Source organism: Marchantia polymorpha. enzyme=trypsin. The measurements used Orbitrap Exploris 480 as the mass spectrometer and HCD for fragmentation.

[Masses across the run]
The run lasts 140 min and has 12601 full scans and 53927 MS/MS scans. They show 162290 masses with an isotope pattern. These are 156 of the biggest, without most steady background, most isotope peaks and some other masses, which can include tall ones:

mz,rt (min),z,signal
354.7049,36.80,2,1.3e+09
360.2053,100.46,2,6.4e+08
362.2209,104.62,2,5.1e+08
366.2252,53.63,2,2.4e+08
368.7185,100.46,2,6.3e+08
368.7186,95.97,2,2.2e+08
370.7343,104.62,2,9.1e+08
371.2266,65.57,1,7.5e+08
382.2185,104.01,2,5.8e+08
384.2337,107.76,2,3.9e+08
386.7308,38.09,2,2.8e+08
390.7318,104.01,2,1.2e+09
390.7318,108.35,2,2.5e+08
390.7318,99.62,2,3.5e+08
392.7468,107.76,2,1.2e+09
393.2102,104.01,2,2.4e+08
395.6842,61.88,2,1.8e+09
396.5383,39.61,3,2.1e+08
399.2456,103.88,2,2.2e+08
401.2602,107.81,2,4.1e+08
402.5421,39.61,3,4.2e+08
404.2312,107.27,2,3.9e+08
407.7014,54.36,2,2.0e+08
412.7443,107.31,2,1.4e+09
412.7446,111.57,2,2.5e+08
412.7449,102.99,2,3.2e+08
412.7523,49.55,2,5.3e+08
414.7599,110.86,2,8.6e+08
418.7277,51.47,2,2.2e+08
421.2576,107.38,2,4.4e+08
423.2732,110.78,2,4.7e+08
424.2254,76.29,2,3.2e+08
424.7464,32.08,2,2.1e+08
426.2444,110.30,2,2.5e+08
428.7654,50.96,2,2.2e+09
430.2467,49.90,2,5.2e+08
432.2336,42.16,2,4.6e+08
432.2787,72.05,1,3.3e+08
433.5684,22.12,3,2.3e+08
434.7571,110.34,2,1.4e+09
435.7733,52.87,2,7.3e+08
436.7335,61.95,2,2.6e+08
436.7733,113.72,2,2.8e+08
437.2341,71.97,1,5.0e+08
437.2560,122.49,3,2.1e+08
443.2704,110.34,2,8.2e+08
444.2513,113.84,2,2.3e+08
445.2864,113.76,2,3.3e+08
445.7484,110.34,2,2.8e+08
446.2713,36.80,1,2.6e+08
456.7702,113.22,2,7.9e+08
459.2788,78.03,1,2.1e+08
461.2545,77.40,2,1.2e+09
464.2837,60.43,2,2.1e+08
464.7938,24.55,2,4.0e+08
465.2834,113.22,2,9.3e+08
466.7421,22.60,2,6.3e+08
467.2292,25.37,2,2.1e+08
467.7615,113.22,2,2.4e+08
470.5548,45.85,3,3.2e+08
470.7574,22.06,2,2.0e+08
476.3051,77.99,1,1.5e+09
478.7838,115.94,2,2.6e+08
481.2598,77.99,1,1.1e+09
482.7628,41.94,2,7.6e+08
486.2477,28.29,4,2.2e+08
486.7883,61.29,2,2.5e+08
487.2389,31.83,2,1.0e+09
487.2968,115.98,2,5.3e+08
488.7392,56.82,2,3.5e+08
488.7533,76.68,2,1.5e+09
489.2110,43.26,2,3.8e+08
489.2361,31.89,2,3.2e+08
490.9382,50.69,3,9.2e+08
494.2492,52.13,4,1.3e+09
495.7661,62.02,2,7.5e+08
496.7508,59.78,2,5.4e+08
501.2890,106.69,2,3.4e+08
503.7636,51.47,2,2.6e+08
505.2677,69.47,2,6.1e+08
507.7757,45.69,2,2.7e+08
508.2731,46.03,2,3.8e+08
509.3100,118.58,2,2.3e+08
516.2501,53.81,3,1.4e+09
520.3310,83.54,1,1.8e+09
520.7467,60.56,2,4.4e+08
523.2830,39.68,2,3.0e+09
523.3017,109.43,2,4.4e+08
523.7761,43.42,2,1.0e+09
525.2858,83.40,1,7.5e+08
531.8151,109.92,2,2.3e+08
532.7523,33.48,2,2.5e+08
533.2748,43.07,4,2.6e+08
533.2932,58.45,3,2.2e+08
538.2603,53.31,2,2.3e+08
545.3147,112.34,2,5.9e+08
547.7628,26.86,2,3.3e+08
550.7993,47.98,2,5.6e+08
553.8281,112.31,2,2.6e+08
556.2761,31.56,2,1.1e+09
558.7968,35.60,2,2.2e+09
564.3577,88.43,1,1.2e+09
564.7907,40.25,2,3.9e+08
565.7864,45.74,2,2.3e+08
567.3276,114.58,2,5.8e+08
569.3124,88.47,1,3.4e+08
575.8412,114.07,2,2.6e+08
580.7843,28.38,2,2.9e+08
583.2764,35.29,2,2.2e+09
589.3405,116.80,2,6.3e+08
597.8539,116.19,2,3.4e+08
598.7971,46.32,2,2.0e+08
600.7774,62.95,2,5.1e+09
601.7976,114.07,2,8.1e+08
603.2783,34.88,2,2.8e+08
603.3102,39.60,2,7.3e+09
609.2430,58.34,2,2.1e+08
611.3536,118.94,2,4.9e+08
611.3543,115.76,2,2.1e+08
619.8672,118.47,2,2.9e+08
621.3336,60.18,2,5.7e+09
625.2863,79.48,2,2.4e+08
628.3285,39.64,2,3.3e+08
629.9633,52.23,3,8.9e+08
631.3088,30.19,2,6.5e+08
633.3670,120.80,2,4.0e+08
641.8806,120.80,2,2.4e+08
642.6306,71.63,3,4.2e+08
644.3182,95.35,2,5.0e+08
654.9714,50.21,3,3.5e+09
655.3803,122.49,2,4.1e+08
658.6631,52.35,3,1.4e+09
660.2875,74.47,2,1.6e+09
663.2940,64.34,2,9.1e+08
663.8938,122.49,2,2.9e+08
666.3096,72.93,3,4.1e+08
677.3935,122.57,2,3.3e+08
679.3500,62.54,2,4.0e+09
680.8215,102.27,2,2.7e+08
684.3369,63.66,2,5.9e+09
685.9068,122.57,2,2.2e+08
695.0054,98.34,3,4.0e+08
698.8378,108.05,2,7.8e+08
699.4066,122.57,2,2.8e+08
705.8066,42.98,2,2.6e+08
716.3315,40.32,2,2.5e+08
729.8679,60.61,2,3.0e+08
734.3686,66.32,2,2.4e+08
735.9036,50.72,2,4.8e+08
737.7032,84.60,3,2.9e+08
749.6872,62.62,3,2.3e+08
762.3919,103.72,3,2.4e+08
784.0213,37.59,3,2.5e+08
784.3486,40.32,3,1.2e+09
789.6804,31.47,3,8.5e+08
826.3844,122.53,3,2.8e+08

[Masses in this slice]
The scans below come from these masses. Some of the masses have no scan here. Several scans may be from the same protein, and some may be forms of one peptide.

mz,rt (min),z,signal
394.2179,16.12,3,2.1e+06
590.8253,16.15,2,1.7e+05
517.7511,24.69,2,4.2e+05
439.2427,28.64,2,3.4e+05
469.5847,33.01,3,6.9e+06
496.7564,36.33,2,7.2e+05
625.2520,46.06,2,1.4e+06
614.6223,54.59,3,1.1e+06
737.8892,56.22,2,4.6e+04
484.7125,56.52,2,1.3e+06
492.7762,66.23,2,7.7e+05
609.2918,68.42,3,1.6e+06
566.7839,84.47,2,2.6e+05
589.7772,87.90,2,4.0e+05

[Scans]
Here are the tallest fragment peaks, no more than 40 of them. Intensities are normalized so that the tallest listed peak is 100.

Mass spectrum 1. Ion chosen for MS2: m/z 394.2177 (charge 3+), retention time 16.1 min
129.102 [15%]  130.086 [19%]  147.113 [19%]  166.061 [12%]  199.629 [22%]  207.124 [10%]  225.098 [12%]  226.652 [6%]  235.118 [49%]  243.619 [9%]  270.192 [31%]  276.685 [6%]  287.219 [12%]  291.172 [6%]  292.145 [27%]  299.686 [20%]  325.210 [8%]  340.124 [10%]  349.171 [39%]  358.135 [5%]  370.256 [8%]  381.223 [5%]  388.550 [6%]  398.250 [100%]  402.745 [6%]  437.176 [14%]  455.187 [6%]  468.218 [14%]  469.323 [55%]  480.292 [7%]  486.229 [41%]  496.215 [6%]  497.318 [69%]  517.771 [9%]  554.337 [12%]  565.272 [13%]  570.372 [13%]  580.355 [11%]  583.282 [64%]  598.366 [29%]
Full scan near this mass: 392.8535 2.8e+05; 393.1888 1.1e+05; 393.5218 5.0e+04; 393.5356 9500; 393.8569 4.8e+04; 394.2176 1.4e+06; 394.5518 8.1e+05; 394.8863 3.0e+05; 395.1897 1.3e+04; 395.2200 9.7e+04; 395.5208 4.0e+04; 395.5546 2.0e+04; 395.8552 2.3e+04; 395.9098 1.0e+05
Annotated peaks: 147.113: y1+, 349.171: y3+, 486.229: y4+, 243.619: y4++, 583.282: y5+, 292.145: y5++, 270.192: b2+, 398.250: b3+, 199.629: b3++, 497.318: b4+, 598.366: b5+, 299.686: b5++, 517.771: b9++, 129.102: y1-H2O+, 130.086: y1-NH3+, 468.218: y4-H2O+, 565.272: y5-H2O+, 381.223: b3-NH3+, 480.292: b4-NH3+, 580.355: b5-H2O+, 291.172: b5-NH3++, 370.256: a3+, 469.323: a4+, 570.372: a5+, 207.124: int PH-CO, 225.098: int HS, 235.118: int PH, 340.124: int HSD, 437.176: int PHSD
Potential peptides:
1) RLQVTPHSDK (confidence 0.99)
Protein: Protein kinase domain-containing protein (AXG93_1629s1070, A0A176WDN2)

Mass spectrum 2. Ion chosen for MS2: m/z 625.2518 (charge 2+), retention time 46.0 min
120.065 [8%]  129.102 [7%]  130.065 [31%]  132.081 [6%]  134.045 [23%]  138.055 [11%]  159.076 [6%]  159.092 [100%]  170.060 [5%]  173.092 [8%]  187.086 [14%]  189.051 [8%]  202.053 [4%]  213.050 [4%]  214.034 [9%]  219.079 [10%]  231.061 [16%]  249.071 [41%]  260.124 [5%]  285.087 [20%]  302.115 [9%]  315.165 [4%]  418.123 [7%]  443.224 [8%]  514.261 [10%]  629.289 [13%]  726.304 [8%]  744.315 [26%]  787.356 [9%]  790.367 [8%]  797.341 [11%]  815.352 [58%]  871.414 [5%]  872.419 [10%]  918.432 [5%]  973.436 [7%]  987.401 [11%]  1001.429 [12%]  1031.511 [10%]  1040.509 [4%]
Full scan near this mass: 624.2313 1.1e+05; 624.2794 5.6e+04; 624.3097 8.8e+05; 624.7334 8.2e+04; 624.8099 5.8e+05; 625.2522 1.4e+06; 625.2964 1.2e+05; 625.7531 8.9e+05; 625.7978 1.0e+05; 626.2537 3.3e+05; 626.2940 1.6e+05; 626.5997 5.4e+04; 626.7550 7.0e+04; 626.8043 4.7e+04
Annotated peaks: 134.045: y1+, 249.071: y2+, 315.165: b3+, 443.224: b5+, 514.261: b6+, 629.289: b7+, 744.315: b8+, 815.352: b9+, 1001.429: b10+, 231.061: y2-H2O+, 726.304: b8-H2O+, 797.341: b9-H2O+, 787.356: a9+, 973.436: a10+, 302.115: int WD, 159.092: Imm-W
Potential peptides:
1) KGEGAADDAWDD (confidence 0.99)
Protein: RNA helicase (AXG93_2035s1410, A0A176VQ24)

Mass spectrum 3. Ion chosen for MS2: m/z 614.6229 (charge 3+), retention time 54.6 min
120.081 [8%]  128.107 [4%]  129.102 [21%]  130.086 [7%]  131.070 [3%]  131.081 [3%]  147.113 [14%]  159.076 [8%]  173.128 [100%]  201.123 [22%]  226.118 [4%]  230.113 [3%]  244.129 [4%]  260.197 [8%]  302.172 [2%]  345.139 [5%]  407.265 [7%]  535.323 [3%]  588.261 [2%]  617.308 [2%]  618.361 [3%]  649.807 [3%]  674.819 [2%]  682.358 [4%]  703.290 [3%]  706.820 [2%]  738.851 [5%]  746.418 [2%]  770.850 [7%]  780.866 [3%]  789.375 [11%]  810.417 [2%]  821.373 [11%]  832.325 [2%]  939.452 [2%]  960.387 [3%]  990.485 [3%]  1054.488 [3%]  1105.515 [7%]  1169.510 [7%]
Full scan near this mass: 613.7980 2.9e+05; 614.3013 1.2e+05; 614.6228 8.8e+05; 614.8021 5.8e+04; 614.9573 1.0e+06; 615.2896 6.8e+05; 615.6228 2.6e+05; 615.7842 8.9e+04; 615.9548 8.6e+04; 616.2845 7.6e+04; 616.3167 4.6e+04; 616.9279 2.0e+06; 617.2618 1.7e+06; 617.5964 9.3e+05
Annotated peaks: 147.113: y1+, 260.197: y2+, 407.265: y3+, 535.323: y4+, 682.358: y5+, 810.417: y6+, 939.452: y7+, 1054.488: y8+, 1169.510: y9+, 706.820: y11++, 770.850: y13++, 821.373: y14++, 201.123: b2+, 302.172: b3+, 129.102: y1-H2O+, 130.086: y1-NH3+, 618.361: y5-CH4SO+, 746.418: y6-CH4SO+, 990.485: y8-CH4SO+, 1105.515: y9-CH4SO+, 674.819: y11-CH4SO++, 738.851: y13-CH4SO++, 789.375: y14-CH4SO++, 173.128: a2+, 131.081: int TG-CO, 159.076: int TG, 230.113: int TGA, 244.129: int DK, 345.139: int TGAD, 120.081: Imm-F
Potential peptides:
1) SLTGADKDDEQM(ox)QFLK (confidence 0.99)
Protein: Protein kinase domain-containing protein (AXG93_1629s1070, A0A176WDN2)

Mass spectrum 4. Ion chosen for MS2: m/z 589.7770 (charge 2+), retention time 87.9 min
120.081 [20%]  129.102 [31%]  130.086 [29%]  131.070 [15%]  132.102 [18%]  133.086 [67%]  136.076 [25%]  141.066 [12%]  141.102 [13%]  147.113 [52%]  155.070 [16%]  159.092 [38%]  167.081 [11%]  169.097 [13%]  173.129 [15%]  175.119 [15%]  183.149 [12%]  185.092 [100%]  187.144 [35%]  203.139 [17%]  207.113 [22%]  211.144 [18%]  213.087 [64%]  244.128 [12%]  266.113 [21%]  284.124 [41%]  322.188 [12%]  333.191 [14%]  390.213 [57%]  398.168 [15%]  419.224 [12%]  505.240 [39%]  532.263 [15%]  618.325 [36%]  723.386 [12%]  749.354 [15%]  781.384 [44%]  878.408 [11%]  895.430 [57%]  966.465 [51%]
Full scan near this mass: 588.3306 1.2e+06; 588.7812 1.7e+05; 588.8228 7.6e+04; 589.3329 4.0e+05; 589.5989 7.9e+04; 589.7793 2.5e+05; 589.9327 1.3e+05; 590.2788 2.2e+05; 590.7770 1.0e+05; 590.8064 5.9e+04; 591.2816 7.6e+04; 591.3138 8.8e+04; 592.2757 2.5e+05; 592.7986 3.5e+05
Annotated peaks: 147.113: y1+, 333.191: y2+, 390.213: y3+, 505.240: y4+, 618.325: y5+, 781.384: y6+, 895.430: y7+, 966.465: y8+, 532.263: y9++, 213.087: b2+, 284.124: b3+, 398.168: b4+, 129.102: y1-H2O+, 130.086: y1-NH3+, 878.408: y7-NH3+, 266.113: b3-H2O+, 185.092: a2+, 141.102: int PA-CO, 169.097: int PA, 136.076: Imm-Y, 159.092: Imm-W
Potential peptides:
1) DPANYLDGWK (confidence 0.99)
Protein: Protein kinase domain-containing protein (AXG93_1629s1070, A0A176WDN2)

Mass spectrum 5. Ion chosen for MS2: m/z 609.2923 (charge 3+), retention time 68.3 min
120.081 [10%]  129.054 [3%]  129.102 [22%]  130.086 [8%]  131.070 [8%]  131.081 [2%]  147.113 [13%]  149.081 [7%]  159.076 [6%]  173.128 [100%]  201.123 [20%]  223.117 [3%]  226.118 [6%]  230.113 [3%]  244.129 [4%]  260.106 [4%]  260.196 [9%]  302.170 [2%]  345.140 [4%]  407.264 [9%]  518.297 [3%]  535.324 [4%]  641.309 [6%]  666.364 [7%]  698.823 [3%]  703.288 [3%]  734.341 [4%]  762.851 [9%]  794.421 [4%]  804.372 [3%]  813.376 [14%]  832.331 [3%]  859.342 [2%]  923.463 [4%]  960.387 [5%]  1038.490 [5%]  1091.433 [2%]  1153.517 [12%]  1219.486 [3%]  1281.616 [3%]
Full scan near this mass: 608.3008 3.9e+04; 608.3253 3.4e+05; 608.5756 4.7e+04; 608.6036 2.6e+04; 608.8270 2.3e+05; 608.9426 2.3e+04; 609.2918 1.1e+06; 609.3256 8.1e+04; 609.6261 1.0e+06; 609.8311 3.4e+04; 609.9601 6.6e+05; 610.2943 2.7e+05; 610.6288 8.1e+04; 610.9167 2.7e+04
Relative to scan 3, the neutral mass is about 15.99 Da lighter. The peaks in common include that scan's b2+, b3+, y1+, y2+, y3+ and y4+. Shifted by that mass: scan 3's y5+ to 666.364, y6+ to 794.421, y7+ to 923.463, y8+ to 1038.490, y9+ to 1153.517.
Annotated peaks: 147.113: y1+, 260.196: y2+, 407.264: y3+, 535.324: y4+, 666.364: y5+, 794.421: y6+, 923.463: y7+, 1038.490: y8+, 1153.517: y9+, 1281.616: y10+, 641.309: y10++, 698.823: y11++, 734.341: y12++, 762.851: y13++, 813.376: y14++, 201.123: b2+, 302.170: b3+, 129.102: y1-H2O+, 130.086: y1-NH3+, 518.297: y4-NH3+, 804.372: y14-H2O++, 173.128: a2+, 131.081: int TG-CO, 159.076: int TG, 230.113: int TGA, 244.129: int DK, 260.106: int QM, 345.140: int TGAD, 120.081: Imm-F
Potential peptides:
1) SLTGADKDDEQMQFLK (confidence 0.99)
Protein: Protein kinase domain-containing protein (AXG93_1629s1070, A0A176WDN2)

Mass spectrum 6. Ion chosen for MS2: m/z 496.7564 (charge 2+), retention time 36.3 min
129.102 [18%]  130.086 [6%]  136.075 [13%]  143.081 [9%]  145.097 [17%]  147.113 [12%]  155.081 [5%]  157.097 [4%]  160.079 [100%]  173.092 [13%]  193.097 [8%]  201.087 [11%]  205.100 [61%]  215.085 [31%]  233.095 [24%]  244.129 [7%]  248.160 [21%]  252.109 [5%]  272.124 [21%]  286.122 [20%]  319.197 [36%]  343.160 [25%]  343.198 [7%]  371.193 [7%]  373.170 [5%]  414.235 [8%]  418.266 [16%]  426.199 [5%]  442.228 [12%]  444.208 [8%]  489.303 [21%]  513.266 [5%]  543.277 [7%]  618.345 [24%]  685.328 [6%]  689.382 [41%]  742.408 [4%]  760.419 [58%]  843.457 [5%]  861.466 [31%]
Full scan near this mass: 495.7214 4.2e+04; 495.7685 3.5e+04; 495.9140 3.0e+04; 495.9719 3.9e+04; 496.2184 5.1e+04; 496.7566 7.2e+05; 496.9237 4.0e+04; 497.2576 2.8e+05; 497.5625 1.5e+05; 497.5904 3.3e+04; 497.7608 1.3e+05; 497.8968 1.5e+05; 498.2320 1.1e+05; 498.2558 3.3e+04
Annotated peaks: 147.113: y1+, 248.160: y2+, 319.197: y3+, 418.266: y4+, 489.303: y5+, 618.345: y6+, 689.382: y7+, 760.419: y8+, 861.466: y9+, 233.095: b2+, 129.102: y1-H2O+, 130.086: y1-NH3+, 742.408: y8-H2O+, 843.457: y9-H2O+, 215.085: b2-H2O+, 286.122: b3-H2O+, 205.100: a2+, 143.081: int AA, 145.097: int TA-CO, 155.081: int TA-H2O, 173.092: int TA, 201.087: int AE, 244.129: int TAA, 272.124: int AAE, 343.160: int AAEA, 343.198: int AVAT, 371.193: int AEAV, 373.170: int TAAE
Potential peptides:
1) MTAAEAVATK (confidence 0.99)
Protein: Lipoxygenase (AXG93_2507s1220, A0A176W5K5)

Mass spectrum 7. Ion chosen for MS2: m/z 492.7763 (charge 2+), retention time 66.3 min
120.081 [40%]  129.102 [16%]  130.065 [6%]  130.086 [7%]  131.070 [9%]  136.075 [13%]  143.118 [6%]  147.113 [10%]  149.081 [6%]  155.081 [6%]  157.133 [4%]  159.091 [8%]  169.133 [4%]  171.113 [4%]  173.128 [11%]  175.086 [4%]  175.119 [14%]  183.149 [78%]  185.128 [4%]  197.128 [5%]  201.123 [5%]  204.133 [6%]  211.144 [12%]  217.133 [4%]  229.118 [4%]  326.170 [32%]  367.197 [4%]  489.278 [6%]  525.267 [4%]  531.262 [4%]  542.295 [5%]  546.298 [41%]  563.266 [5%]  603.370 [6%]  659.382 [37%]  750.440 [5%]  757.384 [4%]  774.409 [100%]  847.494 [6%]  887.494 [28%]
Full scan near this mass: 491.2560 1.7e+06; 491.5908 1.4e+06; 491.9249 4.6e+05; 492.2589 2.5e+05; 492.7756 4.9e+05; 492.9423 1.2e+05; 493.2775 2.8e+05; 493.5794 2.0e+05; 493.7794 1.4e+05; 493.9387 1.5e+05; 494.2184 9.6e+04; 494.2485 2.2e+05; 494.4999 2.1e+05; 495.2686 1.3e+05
Annotated peaks: 175.119: y1+, 546.298: y5+, 659.382: y6+, 774.409: y7+, 887.494: y8+, 211.144: b2+, 326.170: b3+, 757.384: y7-NH3+, 183.149: a2+, 173.128: int LS-CO, 201.123: int LS, 229.118: int LD
Potential peptides:
1) PLDLSGQVR (confidence 0.55)
2) PIDLGGSLGR (confidence 0.30)
More than one peptide fits the precursor and some of the fragments.

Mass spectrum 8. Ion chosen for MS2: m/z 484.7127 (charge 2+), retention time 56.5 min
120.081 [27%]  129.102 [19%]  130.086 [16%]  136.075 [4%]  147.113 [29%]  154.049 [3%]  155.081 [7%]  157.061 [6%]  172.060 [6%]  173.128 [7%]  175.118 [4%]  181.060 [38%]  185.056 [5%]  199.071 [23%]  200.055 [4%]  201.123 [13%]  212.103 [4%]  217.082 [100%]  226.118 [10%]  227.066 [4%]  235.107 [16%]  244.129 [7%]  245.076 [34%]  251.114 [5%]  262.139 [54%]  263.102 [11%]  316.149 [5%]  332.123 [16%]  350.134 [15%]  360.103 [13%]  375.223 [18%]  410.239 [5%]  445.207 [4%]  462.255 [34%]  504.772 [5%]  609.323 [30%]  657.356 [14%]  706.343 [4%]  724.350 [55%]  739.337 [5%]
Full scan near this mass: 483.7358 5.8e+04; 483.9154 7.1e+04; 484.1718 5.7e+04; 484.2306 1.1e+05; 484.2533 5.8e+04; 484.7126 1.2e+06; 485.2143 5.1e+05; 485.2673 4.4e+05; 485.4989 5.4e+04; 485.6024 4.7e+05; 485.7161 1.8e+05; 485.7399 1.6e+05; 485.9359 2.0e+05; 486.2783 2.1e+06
Annotated peaks: 147.113: y1+, 262.139: y2+, 375.223: y3+, 462.255: y4+, 609.323: y5+, 724.350: y6+, 245.076: b2+, 360.103: b3+, 129.102: y1-H2O+, 130.086: y1-NH3+, 244.129: y2-H2O+, 706.343: y6-H2O+, 227.066: b2-H2O+, 217.082: a2+, 173.128: int SI-CO, 201.123: int SI, 235.107: int FS, 263.102: int DF, 316.149: int SID, 332.123: int DFS-H2O, 350.134: int DFS, 120.081: Imm-F
Potential peptides:
1) DEDFSIDK (confidence 0.99)
Protein: Lipoxygenase (AXG93_2507s1220, A0A176W5K5)

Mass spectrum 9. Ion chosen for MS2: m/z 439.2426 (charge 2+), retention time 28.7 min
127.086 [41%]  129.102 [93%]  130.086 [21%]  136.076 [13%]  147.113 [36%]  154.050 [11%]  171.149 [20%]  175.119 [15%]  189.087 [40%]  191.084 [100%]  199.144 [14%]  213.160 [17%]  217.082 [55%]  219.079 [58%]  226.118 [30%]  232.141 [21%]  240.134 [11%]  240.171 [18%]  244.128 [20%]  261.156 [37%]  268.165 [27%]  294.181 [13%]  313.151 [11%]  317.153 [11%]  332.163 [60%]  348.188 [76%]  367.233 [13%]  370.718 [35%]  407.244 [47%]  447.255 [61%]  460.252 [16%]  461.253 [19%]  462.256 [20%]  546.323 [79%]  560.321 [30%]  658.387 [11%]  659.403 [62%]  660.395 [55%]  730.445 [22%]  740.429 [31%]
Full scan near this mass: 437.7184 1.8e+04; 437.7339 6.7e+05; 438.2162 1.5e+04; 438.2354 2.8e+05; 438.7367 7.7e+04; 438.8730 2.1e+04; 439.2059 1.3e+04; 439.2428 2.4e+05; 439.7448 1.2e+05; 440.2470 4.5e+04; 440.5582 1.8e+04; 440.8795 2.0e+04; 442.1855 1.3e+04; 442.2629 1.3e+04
Annotated peaks: 147.113: y1+, 261.156: y2+, 348.188: y3+, 447.255: y4+, 546.323: y5+, 659.403: y6+, 730.445: y7+, 219.079: b2+, 332.163: b3+, 129.102: y1-H2O+, 130.086: y1-NH3+, 244.128: y2-NH3+, 268.165: b3-CH4SO+, 367.233: b4-CH4SO+, 191.084: a2+, 407.244: prec-CH4SO++, 171.149: int VV-CO, 199.144: int VV, 213.160: int LV
Potential peptides:
1) M(ox)ALVVSNK (confidence 0.99)
Protein: SEC7 domain-containing protein (AXG93_2446s1170, A0A176W8N8)

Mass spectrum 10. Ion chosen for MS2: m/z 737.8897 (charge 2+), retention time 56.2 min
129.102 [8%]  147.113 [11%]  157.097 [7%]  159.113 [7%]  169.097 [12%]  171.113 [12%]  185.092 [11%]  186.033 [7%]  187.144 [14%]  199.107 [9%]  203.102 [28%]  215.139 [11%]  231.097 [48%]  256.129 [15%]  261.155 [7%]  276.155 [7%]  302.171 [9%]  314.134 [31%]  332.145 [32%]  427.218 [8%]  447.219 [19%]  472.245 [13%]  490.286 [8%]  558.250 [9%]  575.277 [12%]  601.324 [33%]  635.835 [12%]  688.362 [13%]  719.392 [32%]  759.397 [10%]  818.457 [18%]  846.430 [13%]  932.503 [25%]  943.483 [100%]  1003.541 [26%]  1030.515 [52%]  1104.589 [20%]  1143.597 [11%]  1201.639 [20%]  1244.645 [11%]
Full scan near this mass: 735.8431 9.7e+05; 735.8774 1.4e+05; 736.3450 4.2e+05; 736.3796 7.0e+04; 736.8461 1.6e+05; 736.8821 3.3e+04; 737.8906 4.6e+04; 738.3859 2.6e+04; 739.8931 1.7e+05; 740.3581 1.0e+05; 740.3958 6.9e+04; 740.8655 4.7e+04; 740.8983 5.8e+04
Annotated peaks: 147.113: y1+, 276.155: y2+, 490.286: y4+, 719.392: y6+, 818.457: y7+, 932.503: y8+, 1003.541: y9+, 1104.589: y10+, 1201.639: y11+, 601.324: y11++, 688.362: y13++, 472.245: b5+, 129.102: y1-H2O+, 635.835: y12-H2O++, 169.097: b2-H2O+, 256.129: b3-H2O+, 159.113: a2+
Potential peptides:
1) VSSPTANVTQTLEK (confidence 0.99)
Protein: RNA helicase (AXG93_2035s1410, A0A176VQ24)
Likely co-fragmented peptide: TETLSPSALQGEGGK (2+, m/z 737.88): 231.097: b2+, 261.155: y3+, 332.145: b3+, 447.219: y5+, 575.277: y6+, 759.397: y8+, 846.430: y9+, 943.483: y10+, 1030.515: y11+, 1143.597: y12+, 1244.645: y13+

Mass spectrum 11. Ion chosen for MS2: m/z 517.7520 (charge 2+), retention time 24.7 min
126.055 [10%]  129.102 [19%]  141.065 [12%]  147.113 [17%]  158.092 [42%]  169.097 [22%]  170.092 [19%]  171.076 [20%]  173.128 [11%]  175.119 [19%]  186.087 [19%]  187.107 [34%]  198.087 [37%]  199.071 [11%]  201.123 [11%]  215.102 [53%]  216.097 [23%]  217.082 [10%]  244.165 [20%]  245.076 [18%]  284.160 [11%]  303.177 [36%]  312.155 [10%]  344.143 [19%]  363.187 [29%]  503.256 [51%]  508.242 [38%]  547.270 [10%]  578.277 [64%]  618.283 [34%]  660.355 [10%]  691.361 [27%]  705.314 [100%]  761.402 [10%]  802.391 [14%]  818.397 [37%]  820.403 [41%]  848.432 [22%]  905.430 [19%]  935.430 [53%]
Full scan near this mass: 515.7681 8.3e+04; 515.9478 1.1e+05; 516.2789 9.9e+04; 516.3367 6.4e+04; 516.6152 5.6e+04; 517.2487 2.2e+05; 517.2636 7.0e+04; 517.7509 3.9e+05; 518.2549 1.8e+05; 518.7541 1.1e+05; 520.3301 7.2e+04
Annotated peaks: 147.113: y1+, 363.187: y3+, 578.277: y5+, 691.361: y6+, 820.403: y7+, 935.430: y8+, 215.102: b2+, 344.143: b3+, 129.102: y1-H2O+, 802.391: y7-H2O+, 187.107: a2+
Potential peptides:
1) VDEISQSEK (confidence 0.99)
Protein: RNA helicase (AXG93_2035s1410, A0A176VQ24)

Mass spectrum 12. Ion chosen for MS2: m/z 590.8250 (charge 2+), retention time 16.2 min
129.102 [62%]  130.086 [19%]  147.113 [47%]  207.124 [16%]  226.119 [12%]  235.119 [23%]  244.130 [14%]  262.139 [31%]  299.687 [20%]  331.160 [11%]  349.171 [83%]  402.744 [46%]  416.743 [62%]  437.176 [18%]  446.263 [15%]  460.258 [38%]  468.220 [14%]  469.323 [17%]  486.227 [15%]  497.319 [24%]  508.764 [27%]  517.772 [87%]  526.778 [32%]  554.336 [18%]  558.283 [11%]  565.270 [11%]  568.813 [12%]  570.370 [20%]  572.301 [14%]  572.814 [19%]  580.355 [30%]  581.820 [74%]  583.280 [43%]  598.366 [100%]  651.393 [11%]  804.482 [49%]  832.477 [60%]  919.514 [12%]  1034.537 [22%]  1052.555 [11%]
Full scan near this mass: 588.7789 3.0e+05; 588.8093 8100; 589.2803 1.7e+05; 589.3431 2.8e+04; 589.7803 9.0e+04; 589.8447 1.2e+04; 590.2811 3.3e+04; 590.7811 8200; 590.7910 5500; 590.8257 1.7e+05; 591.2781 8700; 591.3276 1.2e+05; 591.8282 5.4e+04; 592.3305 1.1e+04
The same neutral mass as scan 1, in a different charge state and at about the same time. Recurring here: that scan's b4+, b5+, b5++, b9++, y1+, y3+, y4+ and y5+.
Annotated peaks: 147.113: y1+, 262.139: y2+, 349.171: y3+, 486.227: y4+, 583.280: y5+, 497.319: b4+, 598.366: b5+, 299.687: b5++, 832.477: b7+, 416.743: b7++, 919.514: b8+, 460.258: b8++, 1034.537: b9+, 517.772: b9++, 129.102: y1-H2O+, 130.086: y1-NH3+, 244.130: y2-H2O+, 331.160: y3-H2O+, 468.220: y4-H2O+, 565.270: y5-H2O+, 580.355: b5-H2O+, 508.764: b9-H2O++, 469.323: a4+, 570.370: a5+, 804.482: a7+, 581.820: prec-H2O++, 207.124: int PH-CO, 235.119: int PH, 437.176: int PHSD
Potential peptides:
1) RLQVTPHSDK (confidence 0.99)
Protein: Protein kinase domain-containing protein (AXG93_1629s1070, A0A176WDN2)

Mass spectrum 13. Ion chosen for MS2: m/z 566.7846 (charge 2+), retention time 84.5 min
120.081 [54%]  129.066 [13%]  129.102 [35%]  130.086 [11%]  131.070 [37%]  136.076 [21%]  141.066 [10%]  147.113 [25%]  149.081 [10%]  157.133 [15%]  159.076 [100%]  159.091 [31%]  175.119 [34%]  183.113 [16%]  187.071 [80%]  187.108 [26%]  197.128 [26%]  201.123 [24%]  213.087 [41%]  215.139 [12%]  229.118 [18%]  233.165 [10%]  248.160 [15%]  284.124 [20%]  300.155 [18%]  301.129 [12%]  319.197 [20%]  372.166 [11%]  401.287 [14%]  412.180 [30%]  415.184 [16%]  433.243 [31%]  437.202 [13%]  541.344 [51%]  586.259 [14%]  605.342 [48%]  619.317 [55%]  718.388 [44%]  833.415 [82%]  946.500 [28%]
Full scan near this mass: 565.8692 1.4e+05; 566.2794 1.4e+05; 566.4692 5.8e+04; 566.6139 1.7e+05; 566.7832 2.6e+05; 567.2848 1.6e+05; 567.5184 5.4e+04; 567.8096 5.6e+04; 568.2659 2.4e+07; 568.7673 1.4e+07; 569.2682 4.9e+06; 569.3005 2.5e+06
Annotated peaks: 147.113: y1+, 248.160: y2+, 319.197: y3+, 433.243: y4+, 619.317: y5+, 718.388: y6+, 833.415: y7+, 946.500: y8+, 187.071: b2+, 300.155: b3+, 415.184: b4+, 129.102: y1-H2O+, 130.086: y1-NH3+, 159.076: a2+, 201.123: int LD-CO, 229.118: int LD, 301.129: int WN, 372.166: int WNA, 159.091: Imm-W
Potential peptides:
1) DALDVWNATK (confidence 0.99)
Protein: Lipoxygenase (AXG93_2507s1220, A0A176W5K5)

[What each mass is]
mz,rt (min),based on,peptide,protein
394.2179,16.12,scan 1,RLQVTPHSDK,Protein kinase domain-containing protein (A0A176WDN2)
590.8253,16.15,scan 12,RLQVTPHSDK,Protein kinase domain-containing protein (A0A176WDN2)
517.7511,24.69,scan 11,VDEISQSEK,RNA helicase (A0A176VQ24)
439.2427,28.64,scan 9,M(ox)ALVVSNK,SEC7 domain-containing protein (A0A176W8N8)
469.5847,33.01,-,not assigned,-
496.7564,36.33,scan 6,MTAAEAVATK,Lipoxygenase (A0A176W5K5)
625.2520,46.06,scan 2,KGEGAADDAWDD,RNA helicase (A0A176VQ24)
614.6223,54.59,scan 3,SLTGADKDDEQM(ox)QFLK,Protein kinase domain-containing protein (A0A176WDN2)
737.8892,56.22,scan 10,VSSPTANVTQTLEK,RNA helicase (A0A176VQ24)
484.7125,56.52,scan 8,DEDFSIDK,Lipoxygenase (A0A176W5K5)
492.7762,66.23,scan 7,PLDLSGQVR (uncertain),-
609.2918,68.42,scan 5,SLTGADKDDEQMQFLK,Protein kinase domain-containing protein (A0A176WDN2)
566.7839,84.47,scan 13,DALDVWNATK,Lipoxygenase (A0A176W5K5)
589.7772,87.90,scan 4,DPANYLDGWK,Protein kinase domain-containing protein (A0A176WDN2)

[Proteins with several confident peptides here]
- Scans 1, 3, 4, 5 and 12: 3 peptides of Protein kinase domain-containing protein (AXG93_1629s1070, A0A176WDN2). These scans cover residues 199-208, 483-492 and 718-733 of its 791 residues.
- Scans 2, 10 and 11: 3 peptides of RNA helicase (AXG93_2035s1410, A0A176VQ24). These scans cover residues 419-432, 447-455 and 643-654 of its 654 residues.
- Scans 6, 8 and 13: 3 peptides of Lipoxygenase (AXG93_2507s1220, A0A176W5K5). These scans cover residues 355-362, 522-531 and 756-765 of its 985 residues.